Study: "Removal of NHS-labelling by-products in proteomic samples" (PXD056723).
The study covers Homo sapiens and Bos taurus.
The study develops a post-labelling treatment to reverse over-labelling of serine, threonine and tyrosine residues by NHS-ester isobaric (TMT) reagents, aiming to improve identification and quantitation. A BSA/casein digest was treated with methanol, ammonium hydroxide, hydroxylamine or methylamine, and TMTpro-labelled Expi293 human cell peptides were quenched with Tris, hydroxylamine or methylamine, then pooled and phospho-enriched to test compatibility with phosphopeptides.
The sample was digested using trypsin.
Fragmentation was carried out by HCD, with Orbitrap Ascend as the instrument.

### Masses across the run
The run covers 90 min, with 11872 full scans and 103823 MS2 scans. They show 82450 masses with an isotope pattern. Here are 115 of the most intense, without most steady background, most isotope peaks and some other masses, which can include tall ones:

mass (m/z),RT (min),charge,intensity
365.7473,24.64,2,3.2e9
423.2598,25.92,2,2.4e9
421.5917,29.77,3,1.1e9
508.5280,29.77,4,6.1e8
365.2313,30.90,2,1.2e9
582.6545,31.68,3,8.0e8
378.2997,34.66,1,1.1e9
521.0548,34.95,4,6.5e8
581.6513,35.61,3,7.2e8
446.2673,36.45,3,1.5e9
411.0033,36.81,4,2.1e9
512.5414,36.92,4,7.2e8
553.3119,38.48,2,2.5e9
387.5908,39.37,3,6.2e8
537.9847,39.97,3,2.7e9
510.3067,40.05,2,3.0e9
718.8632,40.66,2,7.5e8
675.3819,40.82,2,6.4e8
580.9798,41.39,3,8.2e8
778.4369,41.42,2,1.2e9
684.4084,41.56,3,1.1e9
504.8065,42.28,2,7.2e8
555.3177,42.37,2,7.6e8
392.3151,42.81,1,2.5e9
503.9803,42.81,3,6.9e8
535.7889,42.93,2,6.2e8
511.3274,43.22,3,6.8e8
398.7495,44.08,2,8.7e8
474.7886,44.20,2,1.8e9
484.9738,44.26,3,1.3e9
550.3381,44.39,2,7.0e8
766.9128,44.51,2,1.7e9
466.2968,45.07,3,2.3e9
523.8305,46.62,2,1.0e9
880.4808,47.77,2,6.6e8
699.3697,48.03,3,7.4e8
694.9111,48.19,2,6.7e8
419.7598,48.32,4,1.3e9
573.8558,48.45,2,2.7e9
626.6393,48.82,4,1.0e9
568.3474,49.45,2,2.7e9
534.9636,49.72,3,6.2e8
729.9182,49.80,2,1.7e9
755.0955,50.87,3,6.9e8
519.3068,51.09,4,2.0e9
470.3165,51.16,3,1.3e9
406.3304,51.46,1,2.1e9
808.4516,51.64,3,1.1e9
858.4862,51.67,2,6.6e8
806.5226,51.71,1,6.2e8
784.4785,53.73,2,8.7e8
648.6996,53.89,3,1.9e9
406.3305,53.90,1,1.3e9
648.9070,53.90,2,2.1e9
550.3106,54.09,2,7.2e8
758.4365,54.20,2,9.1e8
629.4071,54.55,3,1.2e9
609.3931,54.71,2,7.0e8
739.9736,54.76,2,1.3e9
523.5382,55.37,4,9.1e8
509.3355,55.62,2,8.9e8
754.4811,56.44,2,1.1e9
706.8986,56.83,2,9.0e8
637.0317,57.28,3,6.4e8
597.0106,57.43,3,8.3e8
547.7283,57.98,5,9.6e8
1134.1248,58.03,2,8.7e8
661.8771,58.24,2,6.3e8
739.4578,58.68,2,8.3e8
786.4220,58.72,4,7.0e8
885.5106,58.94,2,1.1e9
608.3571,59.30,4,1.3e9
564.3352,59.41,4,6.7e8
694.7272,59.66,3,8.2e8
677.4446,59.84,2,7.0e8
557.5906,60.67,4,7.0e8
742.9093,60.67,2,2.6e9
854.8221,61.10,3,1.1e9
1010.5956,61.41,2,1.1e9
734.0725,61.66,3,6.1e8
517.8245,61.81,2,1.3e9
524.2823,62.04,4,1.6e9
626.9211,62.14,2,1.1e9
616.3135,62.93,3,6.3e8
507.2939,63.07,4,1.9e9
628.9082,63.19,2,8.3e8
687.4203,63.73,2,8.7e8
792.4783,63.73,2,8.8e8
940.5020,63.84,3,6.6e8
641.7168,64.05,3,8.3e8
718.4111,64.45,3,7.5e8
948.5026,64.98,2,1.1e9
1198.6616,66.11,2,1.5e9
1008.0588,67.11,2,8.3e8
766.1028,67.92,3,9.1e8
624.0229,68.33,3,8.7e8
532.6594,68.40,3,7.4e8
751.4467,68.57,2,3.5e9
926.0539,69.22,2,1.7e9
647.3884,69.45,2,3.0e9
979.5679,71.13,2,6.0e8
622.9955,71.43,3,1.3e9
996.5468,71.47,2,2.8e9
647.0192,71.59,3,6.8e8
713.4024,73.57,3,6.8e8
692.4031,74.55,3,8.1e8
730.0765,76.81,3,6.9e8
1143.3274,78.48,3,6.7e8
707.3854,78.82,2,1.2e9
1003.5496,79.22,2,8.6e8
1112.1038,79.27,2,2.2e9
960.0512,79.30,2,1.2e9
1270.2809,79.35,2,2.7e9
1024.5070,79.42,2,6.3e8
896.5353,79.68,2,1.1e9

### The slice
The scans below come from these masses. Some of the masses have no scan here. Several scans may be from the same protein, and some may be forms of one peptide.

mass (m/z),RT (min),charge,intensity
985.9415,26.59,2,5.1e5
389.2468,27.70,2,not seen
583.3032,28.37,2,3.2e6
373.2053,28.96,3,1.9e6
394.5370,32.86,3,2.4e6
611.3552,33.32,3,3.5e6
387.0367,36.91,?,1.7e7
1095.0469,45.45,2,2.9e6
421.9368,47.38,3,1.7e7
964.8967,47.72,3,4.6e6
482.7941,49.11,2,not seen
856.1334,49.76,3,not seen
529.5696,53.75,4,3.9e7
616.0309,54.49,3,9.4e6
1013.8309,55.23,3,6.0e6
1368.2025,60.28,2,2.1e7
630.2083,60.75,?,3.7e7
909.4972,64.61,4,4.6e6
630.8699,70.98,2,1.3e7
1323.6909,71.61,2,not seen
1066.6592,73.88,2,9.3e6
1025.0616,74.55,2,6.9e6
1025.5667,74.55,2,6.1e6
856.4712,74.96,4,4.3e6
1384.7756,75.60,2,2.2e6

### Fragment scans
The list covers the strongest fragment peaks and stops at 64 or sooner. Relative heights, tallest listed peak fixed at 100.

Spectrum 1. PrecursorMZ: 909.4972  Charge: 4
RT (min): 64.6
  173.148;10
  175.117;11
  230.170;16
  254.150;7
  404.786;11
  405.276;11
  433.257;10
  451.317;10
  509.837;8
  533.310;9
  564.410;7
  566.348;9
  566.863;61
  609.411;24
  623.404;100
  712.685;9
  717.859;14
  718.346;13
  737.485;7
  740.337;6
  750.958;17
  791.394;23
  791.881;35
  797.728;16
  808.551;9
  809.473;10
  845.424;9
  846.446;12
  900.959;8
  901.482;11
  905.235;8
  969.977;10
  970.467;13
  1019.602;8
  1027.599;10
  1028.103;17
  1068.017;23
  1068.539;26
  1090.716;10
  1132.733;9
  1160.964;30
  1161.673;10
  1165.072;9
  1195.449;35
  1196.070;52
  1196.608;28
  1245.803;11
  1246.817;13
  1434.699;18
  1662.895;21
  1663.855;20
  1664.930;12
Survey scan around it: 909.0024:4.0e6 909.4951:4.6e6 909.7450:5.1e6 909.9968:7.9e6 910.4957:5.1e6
ID: (tmtpro)-K(tmtpro)APLNIPGTPVLEDFPQNDDEK(tmtpro)ER (confidence 90%)
Assigned peaks: y1 = 175.117, b2 2+ = 404.786, y4 2+ = 433.257, b4 2+ = 509.837, b5 2+ = 566.863, b6 2+ = 623.404, y9 2+ = 717.859, b9 2+ = 750.958, y10 2+ = 791.394, b2 = 808.551, precursor-NH3 4+ = 905.235, y13 2+ = 969.977, b14 2+ = 1027.599, b14 2+ isotope = 1028.103, y15 2+ = 1068.017, b5 = 1132.733, b6 = 1245.803, b6 isotope = 1246.817, y9 = 1434.699

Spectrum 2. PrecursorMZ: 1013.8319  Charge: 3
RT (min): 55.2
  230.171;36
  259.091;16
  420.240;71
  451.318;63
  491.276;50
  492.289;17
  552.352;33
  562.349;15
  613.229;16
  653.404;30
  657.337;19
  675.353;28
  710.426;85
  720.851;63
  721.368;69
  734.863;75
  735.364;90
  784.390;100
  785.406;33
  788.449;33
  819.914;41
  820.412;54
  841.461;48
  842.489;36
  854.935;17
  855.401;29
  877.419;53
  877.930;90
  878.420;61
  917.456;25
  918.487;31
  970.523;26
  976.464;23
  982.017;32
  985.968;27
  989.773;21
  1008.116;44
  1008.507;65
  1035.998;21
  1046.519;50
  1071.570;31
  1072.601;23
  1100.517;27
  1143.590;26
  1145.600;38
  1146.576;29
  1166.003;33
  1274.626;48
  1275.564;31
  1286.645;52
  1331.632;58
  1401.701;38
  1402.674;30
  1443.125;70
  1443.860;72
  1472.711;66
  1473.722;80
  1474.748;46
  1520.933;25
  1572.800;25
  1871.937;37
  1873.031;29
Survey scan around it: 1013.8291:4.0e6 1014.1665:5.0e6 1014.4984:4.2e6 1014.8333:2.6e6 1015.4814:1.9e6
ID: (tmtpro)-DAPSLEEVEGHVADGSATEMGTTK(tmtpro) (confidence 99%)
Assigned peaks: b1 = 420.240, y1 = 451.318, b2 = 491.276, y3 = 653.404, b4-H2O = 657.337, b4 = 675.353, y4 = 710.426, b11 2+ = 734.863, b11 2+ isotope = 735.364, b12 2+ = 784.390, b5 = 788.449, b13 2+ = 819.914, b13 2+ isotope = 820.412, y5 = 841.461, y14 2+ = 854.935, b14 2+ = 877.419, y6 = 970.523, b7 = 1046.519, y7 = 1071.570, b8 = 1145.600, b9 = 1274.626, y10 = 1286.645, b10 = 1331.632, y11 = 1401.701, y12 = 1472.711, y12 isotope = 1473.722

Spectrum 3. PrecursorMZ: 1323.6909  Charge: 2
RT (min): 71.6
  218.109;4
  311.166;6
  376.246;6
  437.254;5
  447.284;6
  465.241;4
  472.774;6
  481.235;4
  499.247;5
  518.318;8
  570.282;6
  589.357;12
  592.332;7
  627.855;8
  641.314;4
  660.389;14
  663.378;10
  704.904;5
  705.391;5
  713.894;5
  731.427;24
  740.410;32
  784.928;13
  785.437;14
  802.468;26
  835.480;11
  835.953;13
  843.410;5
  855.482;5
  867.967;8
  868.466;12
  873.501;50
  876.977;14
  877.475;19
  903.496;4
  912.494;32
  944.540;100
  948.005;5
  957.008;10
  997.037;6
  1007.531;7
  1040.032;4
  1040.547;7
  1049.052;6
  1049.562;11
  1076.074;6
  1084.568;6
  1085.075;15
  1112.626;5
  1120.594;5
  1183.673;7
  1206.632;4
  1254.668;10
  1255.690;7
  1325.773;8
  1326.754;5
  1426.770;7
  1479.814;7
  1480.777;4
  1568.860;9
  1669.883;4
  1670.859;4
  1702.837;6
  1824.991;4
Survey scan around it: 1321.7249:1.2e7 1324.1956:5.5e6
ID: (tmtpro)-AAAAAAAQMHAK(tmtpro)NGGGSSSSHR (confidence 75%)
Assigned peaks: b1 = 376.246, b2 = 447.284, b3 = 518.318, b4 = 589.357, b5 = 660.389, b6 = 731.427, b7 = 802.468, b15-NH3 2+ = 957.008

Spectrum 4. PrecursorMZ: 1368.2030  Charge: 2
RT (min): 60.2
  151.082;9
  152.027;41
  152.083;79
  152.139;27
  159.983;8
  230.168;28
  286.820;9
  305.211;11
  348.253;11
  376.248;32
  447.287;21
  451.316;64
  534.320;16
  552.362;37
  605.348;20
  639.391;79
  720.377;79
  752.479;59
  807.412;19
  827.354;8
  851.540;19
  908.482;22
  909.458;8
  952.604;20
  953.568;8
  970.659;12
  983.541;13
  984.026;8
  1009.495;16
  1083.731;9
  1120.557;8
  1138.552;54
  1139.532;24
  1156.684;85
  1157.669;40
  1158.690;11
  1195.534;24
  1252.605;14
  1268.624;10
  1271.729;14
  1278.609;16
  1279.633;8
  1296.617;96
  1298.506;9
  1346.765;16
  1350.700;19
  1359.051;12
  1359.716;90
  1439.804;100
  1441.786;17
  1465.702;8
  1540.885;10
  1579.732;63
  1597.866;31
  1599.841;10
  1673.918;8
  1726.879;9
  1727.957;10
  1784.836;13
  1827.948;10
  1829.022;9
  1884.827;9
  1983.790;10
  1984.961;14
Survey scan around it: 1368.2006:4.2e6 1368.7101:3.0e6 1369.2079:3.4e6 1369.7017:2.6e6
ID: (tmtpro)-AASADSTTEGTPADGFTVLSTK(tmtpro) (confidence 99%)
Assigned peaks: whole tag = 305.211, a1 = 348.253, b1 = 376.248, b2 = 447.287, y1 = 451.316, b3 = 534.320, y2 = 552.362, b4 = 605.348, y3 = 639.391, b5 = 720.377, y4 = 752.479, b6 = 807.412, y5 = 851.540, b7 = 908.482, y6 = 952.604, b8 = 1009.495, b9-H2O = 1120.557, b9 = 1138.552, y8 = 1156.684, a11 = 1268.624, y9 = 1271.729, b11-H2O = 1278.609, b11 = 1296.617, precursor-NH3 2+ = 1359.716, y11 = 1439.804, b14 = 1579.732, y13 = 1597.866, y14 = 1726.879, y15 = 1827.948

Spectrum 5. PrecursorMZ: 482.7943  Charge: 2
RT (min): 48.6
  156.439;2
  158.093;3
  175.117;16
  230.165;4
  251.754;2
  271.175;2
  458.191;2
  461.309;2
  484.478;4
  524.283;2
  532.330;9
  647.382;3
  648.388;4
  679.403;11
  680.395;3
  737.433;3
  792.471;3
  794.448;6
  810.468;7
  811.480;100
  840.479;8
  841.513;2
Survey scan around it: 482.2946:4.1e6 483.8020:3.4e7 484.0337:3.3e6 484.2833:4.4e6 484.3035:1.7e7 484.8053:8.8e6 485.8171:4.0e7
ID: no peptide assigned

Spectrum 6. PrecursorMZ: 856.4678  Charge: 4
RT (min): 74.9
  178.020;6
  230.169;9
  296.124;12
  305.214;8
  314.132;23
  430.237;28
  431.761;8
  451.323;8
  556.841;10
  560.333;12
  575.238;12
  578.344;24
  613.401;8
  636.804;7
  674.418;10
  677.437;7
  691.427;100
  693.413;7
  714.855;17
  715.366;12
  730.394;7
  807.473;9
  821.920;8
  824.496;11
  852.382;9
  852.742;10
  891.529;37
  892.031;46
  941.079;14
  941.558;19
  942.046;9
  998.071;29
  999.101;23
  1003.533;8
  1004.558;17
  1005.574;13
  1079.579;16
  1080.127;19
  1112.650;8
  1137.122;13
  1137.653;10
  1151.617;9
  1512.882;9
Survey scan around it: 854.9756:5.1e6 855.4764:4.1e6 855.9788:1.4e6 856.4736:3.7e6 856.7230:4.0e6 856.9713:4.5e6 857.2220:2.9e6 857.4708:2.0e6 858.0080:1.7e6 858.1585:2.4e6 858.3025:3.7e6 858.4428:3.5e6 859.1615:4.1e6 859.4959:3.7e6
ID: (tmtpro)-ATTLPTDFNYNVDTLVQLHLK(tmtpro)PGTR (confidence 90%)
Assigned peaks: PTD-H2O internal = 296.124, whole tag = 305.214, PTD internal = 314.132, y4 = 430.237, y7 2+ = 556.841, b3-H2O = 560.333, b3 = 578.344, b4 = 691.427, y13 2+ = 891.529, y13 2+ isotope = 892.031, y14 2+ = 941.079, y15 2+ = 998.071, b7 = 1004.558, b8 = 1151.617

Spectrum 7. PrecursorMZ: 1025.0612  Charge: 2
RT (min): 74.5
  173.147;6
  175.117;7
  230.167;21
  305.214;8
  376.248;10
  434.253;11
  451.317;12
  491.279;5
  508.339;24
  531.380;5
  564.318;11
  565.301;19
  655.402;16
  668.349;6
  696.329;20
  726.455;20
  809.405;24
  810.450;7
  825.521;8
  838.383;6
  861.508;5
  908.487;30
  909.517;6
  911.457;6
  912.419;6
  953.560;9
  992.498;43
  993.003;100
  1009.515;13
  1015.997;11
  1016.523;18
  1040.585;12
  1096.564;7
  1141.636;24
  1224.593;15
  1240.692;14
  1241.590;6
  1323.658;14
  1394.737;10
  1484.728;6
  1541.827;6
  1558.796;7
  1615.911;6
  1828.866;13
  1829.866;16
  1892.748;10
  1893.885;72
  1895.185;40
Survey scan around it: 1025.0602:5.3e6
ID: (tmtpro)-EMMLVTSGAVAFGK(tmtpro) (confidence 99%)
Assigned peaks: whole tag = 305.214, b1 = 434.253, y1 = 451.317, y2 = 508.339, b2 = 565.301, y3 = 655.402, a3 = 668.349, b3 = 696.329, y4 = 726.455, b4 = 809.405, y5 = 825.521, b5 = 908.487, y7 = 953.560, b6 = 1009.515, y8 = 1040.585, b7 = 1096.564, y9 = 1141.636, y10 = 1240.692, b11 = 1394.737, b12 = 1541.827, y13 = 1615.911

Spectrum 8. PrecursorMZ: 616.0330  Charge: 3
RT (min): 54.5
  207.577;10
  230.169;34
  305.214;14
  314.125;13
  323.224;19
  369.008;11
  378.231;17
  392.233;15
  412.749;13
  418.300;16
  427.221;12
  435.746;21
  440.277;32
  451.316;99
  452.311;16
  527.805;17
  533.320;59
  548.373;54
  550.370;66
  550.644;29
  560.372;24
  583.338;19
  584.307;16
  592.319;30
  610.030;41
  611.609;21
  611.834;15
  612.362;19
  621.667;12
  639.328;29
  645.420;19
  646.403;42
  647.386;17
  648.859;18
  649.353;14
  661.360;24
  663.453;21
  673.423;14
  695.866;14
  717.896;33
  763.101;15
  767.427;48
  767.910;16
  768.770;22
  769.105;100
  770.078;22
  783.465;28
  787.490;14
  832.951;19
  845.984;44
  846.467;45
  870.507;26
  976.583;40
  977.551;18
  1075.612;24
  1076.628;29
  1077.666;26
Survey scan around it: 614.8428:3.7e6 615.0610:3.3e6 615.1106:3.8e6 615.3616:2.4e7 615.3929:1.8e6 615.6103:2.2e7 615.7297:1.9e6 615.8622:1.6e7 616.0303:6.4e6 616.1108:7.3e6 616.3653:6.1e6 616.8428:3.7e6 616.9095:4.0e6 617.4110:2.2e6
ID: (tmtpro)-IDLHSPSEIVK(tmtpro) (confidence 99%)
Assigned peaks: whole tag = 305.214, b4 2+ = 392.233, b1 = 418.300, b5 2+ = 435.746, y5 2+ = 440.277, y1 = 451.316, b7 2+ = 527.805, b2 = 533.320, b8 2+ = 592.319, precursor-H2O 3+ = 610.030, b3 = 646.403, b9 2+ = 648.859, b4 = 783.465, b5 = 870.507, y6 = 976.583

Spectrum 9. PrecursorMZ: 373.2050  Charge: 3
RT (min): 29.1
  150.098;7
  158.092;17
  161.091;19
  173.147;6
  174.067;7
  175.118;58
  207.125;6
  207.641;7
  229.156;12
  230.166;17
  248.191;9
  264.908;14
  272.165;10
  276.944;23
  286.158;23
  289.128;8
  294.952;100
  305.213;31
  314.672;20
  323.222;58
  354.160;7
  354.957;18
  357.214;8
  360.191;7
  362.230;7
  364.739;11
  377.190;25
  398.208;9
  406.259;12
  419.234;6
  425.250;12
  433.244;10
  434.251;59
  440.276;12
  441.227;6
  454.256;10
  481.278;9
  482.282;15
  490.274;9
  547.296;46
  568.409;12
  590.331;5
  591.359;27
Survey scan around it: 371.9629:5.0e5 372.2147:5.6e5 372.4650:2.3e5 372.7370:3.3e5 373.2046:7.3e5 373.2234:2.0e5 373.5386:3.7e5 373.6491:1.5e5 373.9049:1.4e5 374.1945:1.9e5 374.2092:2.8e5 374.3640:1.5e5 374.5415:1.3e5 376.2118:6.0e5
ID: (tmtpro)-EHGIAMR (confidence 95%)
Assigned peaks: y1-NH3 = 158.092, y1 = 175.118, b2 2+ = 286.158, y2-NH3 = 289.128, whole tag = 305.213, b3 2+ = 314.672, y3 = 377.190, a1 = 406.259, b1 = 434.251, y4 = 490.274, y5 = 547.296

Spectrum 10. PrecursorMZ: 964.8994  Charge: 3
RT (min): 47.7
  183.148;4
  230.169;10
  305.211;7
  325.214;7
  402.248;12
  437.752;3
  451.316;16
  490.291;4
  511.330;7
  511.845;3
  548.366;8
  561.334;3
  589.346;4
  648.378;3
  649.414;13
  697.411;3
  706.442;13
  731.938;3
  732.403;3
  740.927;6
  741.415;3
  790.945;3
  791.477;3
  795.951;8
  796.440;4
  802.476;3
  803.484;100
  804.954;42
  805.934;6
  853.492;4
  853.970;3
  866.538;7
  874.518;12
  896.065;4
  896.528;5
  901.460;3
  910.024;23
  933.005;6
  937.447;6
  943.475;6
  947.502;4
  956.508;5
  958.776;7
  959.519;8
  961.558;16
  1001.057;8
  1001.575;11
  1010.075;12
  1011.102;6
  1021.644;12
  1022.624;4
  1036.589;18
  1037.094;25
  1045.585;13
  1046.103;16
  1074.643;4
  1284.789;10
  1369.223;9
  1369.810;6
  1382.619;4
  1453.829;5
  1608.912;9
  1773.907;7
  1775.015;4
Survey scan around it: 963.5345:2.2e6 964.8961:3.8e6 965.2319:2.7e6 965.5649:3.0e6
ID: (tmtpro)-GQVK(tmtpro)PSTSSQPILSAPGPTK(tmtpro) (confidence 99%)
Assigned peaks: whole tag = 305.211, y3 2+ = 325.214, y5 2+ = 402.248, y1 = 451.316, b2 = 490.291, b4 2+ = 511.330, y3 = 649.414, b8 2+ = 697.411, y4 = 706.442, b9-H2O 2+ = 731.938, b9-NH3 2+ = 732.403, b9 2+ = 740.927, b10-H2O 2+ = 795.951, b10-NH3 2+ = 796.440, y5 = 803.484, b10 2+ = 804.954, b11 2+ = 853.492, y6 = 874.518, b12 2+ = 910.024, y7 = 961.558, b14-H2O 2+ = 1001.057, b14-NH3 2+ = 1001.575, b14 2+ = 1010.075, b4 = 1021.644, b15-H2O 2+ = 1036.589, b15-NH3 2+ = 1037.094, b15 2+ = 1045.585, y8 = 1074.643, y10 = 1284.789, b10 = 1608.912

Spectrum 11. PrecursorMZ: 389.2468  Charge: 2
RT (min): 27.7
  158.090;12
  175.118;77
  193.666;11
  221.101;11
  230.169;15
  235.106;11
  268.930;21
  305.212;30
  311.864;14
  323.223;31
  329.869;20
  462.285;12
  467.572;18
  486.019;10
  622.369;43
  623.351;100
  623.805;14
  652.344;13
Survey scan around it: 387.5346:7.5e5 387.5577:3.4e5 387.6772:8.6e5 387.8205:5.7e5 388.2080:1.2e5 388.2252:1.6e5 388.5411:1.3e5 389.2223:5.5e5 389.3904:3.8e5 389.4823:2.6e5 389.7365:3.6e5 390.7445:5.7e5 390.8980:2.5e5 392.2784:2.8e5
ID: unknown

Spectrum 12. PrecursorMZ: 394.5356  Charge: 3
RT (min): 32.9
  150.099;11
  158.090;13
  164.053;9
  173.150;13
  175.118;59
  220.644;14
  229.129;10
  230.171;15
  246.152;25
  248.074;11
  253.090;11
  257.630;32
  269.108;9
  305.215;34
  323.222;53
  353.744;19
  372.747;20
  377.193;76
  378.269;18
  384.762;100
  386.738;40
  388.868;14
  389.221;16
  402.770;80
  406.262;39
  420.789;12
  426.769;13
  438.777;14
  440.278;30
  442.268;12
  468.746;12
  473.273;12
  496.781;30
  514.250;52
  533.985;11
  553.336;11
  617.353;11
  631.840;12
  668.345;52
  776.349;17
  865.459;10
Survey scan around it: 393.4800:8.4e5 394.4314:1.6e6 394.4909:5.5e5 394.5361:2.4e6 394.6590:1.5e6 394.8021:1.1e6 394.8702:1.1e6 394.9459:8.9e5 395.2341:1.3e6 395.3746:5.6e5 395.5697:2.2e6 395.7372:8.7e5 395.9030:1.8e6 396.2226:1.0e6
ID: (tmtpro)-TFDHMAR (confidence 99%)
Assigned peaks: y1-NH3 = 158.090, y1 = 175.118, y2-NH3 = 229.129, y2 = 246.152, y4 2+ = 257.630, whole tag = 305.215, y3 = 377.193, a1 = 378.269, precursor-NH3 3+ = 388.868, b1 = 406.262, y4 = 514.250, b2 = 553.336, b3 = 668.345, y6 = 776.349

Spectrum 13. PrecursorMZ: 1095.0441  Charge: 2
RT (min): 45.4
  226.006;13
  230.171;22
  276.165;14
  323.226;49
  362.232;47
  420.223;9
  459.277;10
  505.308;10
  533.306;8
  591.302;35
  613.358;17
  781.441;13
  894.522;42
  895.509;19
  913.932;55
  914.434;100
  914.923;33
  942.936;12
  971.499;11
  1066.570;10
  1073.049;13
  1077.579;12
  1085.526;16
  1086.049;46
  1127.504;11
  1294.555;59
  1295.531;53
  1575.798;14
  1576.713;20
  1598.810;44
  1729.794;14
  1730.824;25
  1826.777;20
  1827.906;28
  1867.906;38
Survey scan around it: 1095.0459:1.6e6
ID: (tmtpro)-GPPGPALPATMNNSSSETR as its M+1 isotope (confidence 90%)
Assigned peaks: y2 = 276.165, b1 = 362.232, PPGPA internal = 420.223, b2 = 459.277, PPGPAL internal = 533.306, b4 = 613.358, b6 = 781.441, b7 = 894.522, y18 2+ = 913.932, y18 2+ isotope = 914.434, precursor-H2O 2+ = 1085.526, precursor-NH3 2+ = 1086.049, y12 = 1294.555, y17 = 1729.794

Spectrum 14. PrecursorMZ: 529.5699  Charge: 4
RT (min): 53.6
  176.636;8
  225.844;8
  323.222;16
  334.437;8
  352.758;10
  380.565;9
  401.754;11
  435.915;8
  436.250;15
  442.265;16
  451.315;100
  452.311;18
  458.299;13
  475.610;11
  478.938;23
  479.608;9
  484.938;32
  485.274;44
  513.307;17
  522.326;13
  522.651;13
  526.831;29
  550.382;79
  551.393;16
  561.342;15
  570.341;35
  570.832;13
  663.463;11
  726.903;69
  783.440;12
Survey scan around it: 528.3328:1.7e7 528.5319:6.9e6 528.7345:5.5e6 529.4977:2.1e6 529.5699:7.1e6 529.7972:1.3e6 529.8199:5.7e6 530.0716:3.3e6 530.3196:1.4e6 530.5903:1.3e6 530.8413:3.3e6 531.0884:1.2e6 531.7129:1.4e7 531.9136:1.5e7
Relative to scan 8, the neutral mass is about 269.17 Da heavier. The peaks in common include that scan's y1. Moved by the same mass, divided by the ion's charge: that scan's b4 2+ to 526.831 (b6 2+ here), b5 2+ to 570.341 (b7 2+ here), b8 2+ to 726.903 (b10 2+ here), b9 2+ to 783.440 (b11 2+ here).
ID: (tmtpro)-RLIDLHSPSEIVK(tmtpro) (confidence 99%)
Assigned peaks: b7 3+ = 380.565, b4 2+ = 401.754, y1 = 451.315, b5 2+ = 458.299, b10 3+ = 484.938, b10 3+ isotope = 485.274, b6 2+ = 526.831, y2 = 550.382, b7-H2O 2+ = 561.342, b7 2+ = 570.341, y3 = 663.463, b10 2+ = 726.903, b11 2+ = 783.440

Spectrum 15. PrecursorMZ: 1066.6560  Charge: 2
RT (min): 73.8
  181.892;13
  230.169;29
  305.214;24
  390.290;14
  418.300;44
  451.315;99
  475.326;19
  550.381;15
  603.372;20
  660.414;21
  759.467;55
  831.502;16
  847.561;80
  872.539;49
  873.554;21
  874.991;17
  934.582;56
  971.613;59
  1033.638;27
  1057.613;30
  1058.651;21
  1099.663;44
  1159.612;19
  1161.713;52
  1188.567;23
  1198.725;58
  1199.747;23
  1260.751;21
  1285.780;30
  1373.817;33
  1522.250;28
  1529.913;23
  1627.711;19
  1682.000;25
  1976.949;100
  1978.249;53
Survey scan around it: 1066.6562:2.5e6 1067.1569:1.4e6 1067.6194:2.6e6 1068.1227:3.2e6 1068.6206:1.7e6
ID: (tmtpro)-LGQGVLVQVSPSLVK(tmtpro) (confidence 99%)
Assigned peaks: whole tag = 305.214, b1 = 418.300, y1 = 451.315, b2 = 475.326, y2 = 550.381, b3 = 603.372, b5 = 759.467, y5 = 847.561, b6 = 872.539, y6 = 934.582, b7 = 971.613, y7 = 1033.638, b8 = 1099.663, y8 = 1161.713, b9 = 1198.725, y9 = 1260.751, b10 = 1285.780, b14 = 1682.000

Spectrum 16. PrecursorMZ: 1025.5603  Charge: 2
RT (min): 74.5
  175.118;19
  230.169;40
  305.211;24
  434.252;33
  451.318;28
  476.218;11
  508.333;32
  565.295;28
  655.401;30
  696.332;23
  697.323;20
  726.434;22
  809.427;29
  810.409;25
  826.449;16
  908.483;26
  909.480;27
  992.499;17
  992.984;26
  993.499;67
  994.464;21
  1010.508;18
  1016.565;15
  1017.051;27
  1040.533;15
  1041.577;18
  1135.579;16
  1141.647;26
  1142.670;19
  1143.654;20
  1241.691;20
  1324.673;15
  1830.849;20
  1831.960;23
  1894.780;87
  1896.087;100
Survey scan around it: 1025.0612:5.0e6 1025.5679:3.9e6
ID: (tmtpro)-EMMLVTSGAVAFGK(tmtpro) as its M+1 isotope (confidence 99%)
Assigned peaks: whole tag = 305.211, b1 = 434.252, y1 = 451.318, y2 = 508.333, b2 = 565.295, y3 = 655.401, b3 = 696.332, y4 = 726.434, b4 = 809.427, b5 = 908.483, b5 isotope = 909.480, precursor-NH3 2+ = 1016.565, b8-H2O = 1135.579, y9 = 1141.647

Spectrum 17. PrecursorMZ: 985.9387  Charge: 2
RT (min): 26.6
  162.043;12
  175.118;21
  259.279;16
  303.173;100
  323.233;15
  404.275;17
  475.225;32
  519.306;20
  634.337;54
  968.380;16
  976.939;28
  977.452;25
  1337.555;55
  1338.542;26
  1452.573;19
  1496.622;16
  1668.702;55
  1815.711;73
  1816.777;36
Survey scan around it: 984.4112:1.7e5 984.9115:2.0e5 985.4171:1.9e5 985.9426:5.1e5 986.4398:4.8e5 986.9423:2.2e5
ID: (tmtpro)-VDDSPSTSGGSSDGDQR (confidence 90%)
Assigned peaks: y1 = 175.118, y2 = 303.173, b1 = 404.275, y4 = 475.225, b2 = 519.306, b3 = 634.337, precursor-H2O 2+ = 976.939, precursor-NH3 2+ = 977.452, y14 = 1337.555, y15 = 1452.573, b15 = 1668.702

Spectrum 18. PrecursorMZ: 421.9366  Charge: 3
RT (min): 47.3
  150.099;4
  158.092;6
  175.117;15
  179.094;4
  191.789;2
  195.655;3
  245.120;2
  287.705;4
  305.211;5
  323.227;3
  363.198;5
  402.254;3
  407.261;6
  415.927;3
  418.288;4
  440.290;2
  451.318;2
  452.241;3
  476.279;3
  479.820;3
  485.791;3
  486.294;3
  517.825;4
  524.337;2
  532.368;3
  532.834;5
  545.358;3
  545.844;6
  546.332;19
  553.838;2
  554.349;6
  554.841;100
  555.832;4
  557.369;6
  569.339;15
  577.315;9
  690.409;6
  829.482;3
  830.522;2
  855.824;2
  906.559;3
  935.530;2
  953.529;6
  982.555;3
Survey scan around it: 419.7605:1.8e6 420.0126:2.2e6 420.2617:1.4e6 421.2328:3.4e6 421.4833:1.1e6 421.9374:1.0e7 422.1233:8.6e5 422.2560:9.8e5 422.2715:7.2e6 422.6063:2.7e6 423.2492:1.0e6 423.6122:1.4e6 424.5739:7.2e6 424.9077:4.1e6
ID: (tmtpro)-IRITLTSR (confidence 95%)
Assigned peaks: y1-NH3 = 158.092, y1 = 175.117, y2-NH3 = 245.120, b2 2+ = 287.705, y3 = 363.198, b5 2+ = 451.318, y4 = 476.279, b7 2+ = 545.358, b2-NH3 = 557.369, y6 = 690.409, y7-NH3 = 829.482

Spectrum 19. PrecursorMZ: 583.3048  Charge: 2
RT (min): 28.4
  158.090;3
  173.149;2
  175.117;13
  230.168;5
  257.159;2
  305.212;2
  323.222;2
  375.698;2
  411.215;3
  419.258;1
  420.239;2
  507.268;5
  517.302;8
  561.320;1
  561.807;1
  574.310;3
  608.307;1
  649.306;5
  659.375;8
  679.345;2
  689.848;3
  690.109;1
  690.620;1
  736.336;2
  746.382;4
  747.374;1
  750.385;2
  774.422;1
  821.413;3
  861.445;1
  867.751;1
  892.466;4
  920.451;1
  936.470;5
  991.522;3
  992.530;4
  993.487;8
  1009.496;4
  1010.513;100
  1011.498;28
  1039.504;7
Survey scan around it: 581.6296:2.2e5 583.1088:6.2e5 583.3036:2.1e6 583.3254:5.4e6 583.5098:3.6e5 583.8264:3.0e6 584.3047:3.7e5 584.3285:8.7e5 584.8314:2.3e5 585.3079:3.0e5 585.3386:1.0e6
ID: (tmtpro)-DNDSLAAR (confidence 55%)
Assigned peaks: y1-NH3 = 158.090, y1 = 175.117, whole tag = 305.212, b1 = 420.239, y5 = 517.302, precursor-H2O 2+ = 574.310, b3 = 649.306, b4 = 736.336, y7 = 746.382, b6 = 920.451
Apparently also in the isolation window: (tmtpro)-SDTAAAAVR (2+), giving b2 = 507.268, y7 = 659.375, b5 = 750.385, b7 = 892.466, b8 = 991.522

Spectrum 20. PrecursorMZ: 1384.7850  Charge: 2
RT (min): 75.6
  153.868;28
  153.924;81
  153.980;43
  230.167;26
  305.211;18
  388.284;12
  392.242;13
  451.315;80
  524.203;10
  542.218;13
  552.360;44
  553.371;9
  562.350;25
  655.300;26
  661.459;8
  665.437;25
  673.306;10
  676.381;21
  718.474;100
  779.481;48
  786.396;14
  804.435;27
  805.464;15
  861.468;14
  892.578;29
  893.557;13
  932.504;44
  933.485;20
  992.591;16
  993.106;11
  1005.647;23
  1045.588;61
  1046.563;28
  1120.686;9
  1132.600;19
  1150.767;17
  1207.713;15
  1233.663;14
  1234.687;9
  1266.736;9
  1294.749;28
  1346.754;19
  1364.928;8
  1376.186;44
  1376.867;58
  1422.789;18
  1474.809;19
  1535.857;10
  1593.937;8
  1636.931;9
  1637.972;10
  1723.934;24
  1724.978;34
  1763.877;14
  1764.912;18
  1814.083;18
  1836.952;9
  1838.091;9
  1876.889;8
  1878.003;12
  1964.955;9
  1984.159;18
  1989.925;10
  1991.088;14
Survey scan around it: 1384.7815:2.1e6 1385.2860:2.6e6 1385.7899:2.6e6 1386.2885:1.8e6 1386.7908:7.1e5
ID: (tmtpro)-SGLNQGAISTLQSSDILNLTK(tmtpro) (confidence 90%)
Assigned peaks: whole tag = 305.211, b1 = 392.242, y1 = 451.315, y2 = 552.360, b3 = 562.350, y3 = 665.437, b4 = 676.381, y4 = 779.481, b5 = 804.435, b6 = 861.468, y5 = 892.578, b7 = 932.504, y6 = 1005.647, b8 = 1045.588, y7 = 1120.686, b9 = 1132.600, y8 = 1207.713, b10 = 1233.663, y9 = 1294.749, b11 = 1346.754, y10 = 1422.789, b12 = 1474.809, y11 = 1535.857, y12 = 1636.931, y13 = 1723.934, b15 = 1763.877

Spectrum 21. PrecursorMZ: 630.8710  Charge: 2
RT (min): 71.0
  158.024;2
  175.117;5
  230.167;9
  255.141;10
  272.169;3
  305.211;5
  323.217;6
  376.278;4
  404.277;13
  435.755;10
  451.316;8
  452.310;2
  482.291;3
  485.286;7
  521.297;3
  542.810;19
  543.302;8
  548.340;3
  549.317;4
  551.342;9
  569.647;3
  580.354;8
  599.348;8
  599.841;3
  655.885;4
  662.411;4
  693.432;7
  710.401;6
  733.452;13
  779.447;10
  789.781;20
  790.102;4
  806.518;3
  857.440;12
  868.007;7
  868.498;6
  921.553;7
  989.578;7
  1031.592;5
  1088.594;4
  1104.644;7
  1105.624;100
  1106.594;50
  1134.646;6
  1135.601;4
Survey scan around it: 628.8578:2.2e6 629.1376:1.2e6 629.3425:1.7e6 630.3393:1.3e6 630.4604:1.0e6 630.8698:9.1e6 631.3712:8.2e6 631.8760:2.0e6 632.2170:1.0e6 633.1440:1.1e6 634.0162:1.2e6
ID: (tmtpro)-VFPMPLPR (confidence 90%)
Assigned peaks: y1 = 175.117, y2-NH3 = 255.141, y2 = 272.169, whole tag = 305.211, a1 = 376.278, b1 = 404.277, b2 = 551.342, y6 = 710.401, b4 = 779.447, b6 = 989.578

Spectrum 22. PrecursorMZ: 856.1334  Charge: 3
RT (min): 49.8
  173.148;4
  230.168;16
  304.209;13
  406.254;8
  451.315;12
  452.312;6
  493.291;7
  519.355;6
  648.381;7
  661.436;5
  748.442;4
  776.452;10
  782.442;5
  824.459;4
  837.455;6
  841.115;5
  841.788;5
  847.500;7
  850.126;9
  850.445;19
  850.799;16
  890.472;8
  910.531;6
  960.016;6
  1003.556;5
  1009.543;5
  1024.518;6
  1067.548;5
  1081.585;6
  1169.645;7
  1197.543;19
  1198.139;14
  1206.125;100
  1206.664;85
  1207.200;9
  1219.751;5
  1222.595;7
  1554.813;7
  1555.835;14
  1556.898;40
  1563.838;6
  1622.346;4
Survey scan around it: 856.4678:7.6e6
ID: (tmtpro)-TIEQNINNLNVSEADRK(tmtpro) (confidence 99%)
Assigned peaks: y2 2+ = 304.209, b1 = 406.254, y1 = 451.315, b2 = 519.355, b3 = 648.381, a4 = 748.442, b4 = 776.452, precursor-H2O 3+ = 850.126, precursor-NH3 3+ = 850.445, b5 = 890.472, y14 2+ = 960.016, b6 = 1003.556, y6 = 1009.543, y15 2+ = 1024.518, y11 = 1563.838

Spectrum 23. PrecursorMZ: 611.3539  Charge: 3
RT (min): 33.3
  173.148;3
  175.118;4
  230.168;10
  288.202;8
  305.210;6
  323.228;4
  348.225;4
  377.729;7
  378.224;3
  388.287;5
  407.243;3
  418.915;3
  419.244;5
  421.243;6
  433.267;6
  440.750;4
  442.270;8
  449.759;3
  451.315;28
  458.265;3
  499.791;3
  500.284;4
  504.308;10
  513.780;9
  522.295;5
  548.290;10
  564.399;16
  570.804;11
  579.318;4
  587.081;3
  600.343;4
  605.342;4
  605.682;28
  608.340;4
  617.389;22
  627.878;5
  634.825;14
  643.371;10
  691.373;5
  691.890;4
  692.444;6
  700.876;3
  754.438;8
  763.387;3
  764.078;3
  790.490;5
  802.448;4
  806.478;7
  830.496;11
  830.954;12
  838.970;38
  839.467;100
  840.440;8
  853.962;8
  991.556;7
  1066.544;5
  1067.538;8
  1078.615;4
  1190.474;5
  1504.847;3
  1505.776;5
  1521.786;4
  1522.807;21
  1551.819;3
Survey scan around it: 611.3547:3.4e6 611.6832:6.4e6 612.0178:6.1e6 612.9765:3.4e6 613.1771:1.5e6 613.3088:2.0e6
ID: (tmtpro)-QALHSGQNQLK(tmtpro) (confidence 99%)
Assigned peaks: whole tag = 305.210, b4 2+ = 377.729, b5 2+ = 421.243, b1 = 433.267, b6-H2O 2+ = 440.750, b6 2+ = 449.759, y1 = 451.315, b2 = 504.308, b7 2+ = 513.780, y2 = 564.399, b8 2+ = 570.804, precursor-H2O 3+ = 605.342, precursor-NH3 3+ = 605.682, y8 2+ = 608.340, b3 = 617.389, b9 2+ = 634.825, b10 2+ = 691.373, y10-NH3 2+ = 691.890, y3 = 692.444, b4 = 754.438, y7 = 1078.615

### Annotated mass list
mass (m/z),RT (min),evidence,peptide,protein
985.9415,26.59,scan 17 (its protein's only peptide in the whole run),(tmtpro)-VDDSPSTSGGSSDGDQR,UBE2E2 (rests on one peptide)
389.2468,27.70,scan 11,unknown,-
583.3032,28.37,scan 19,(tmtpro)-DNDSLAAR (uncertain),"ALDH18A1, if the peptide is right"
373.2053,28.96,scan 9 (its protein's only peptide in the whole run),(tmtpro)-EHGIAMR,CMC2 (rests on one peptide)
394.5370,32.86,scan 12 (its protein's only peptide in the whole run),(tmtpro)-TFDHMAR,NUDCD3 (rests on one peptide)
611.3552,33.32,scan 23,(tmtpro)-QALHSGQNQLK(tmtpro),ALDH18A1
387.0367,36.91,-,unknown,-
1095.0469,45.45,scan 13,(tmtpro)-GPPGPALPATMNNSSSETR as its M+1 isotope,NCAPH
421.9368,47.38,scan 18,(tmtpro)-IRITLTSR,RPS20
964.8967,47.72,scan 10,(tmtpro)-GQVK(tmtpro)PSTSSQPILSAPGPTK(tmtpro),HECTD1
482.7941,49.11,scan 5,unknown,-
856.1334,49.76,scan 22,(tmtpro)-TIEQNINNLNVSEADRK(tmtpro),NCAPH
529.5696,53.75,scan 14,(tmtpro)-RLIDLHSPSEIVK(tmtpro),RPS20
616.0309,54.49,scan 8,(tmtpro)-IDLHSPSEIVK(tmtpro),RPS20
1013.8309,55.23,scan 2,(tmtpro)-DAPSLEEVEGHVADGSATEMGTTK(tmtpro),NCAPH
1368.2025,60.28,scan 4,(tmtpro)-AASADSTTEGTPADGFTVLSTK(tmtpro),MACROH2A1
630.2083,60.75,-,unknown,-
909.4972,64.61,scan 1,(tmtpro)-K(tmtpro)APLNIPGTPVLEDFPQNDDEK(tmtpro)ER,NCAPH
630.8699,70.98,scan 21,(tmtpro)-VFPMPLPR,NCAPH
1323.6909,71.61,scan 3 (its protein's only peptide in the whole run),(tmtpro)-AAAAAAAQMHAK(tmtpro)NGGGSSSSHR (uncertain),"MTCL3, if the peptide is right (rests on one peptide)"
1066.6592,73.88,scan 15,(tmtpro)-LGQGVLVQVSPSLVK(tmtpro),EXOSC2
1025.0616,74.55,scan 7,(tmtpro)-EMMLVTSGAVAFGK(tmtpro),ALDH18A1
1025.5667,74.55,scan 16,(tmtpro)-EMMLVTSGAVAFGK(tmtpro) as its M+1 isotope,ALDH18A1
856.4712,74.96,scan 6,(tmtpro)-ATTLPTDFNYNVDTLVQLHLK(tmtpro)PGTR,NCAPH
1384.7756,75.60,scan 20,(tmtpro)-SGLNQGAISTLQSSDILNLTK(tmtpro),HECTD1

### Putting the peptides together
- Scans 1, 2, 6, 13, 21 and 22: 6 peptides of Condensin complex subunit 2 (NCAPH, Q15003). These scans cover residues 2-20, 33-64, 186-209, 222-238 and 505-529 of its 741 residues.
- Scans 7, 16 and 23: 2 peptides of Delta-1-pyrroline-5-carboxylate synthase (ALDH18A1, P54886). These scans cover residues 111-124 and 139-149 of its 795 residues. Scan 19 may belong here too.
- Scans 8, 14 and 18: 3 peptides of Small ribosomal subunit protein uS10 (RPS20, P60866). These scans cover residues 20-27 and 87-99 of its 119 residues.
- Scans 10 and 20: 2 peptides of E3 ubiquitin-protein ligase HECTD1 (HECTD1, Q9ULT8). These scans cover residues 733-752 and 1961-1981 of its 2610 residues.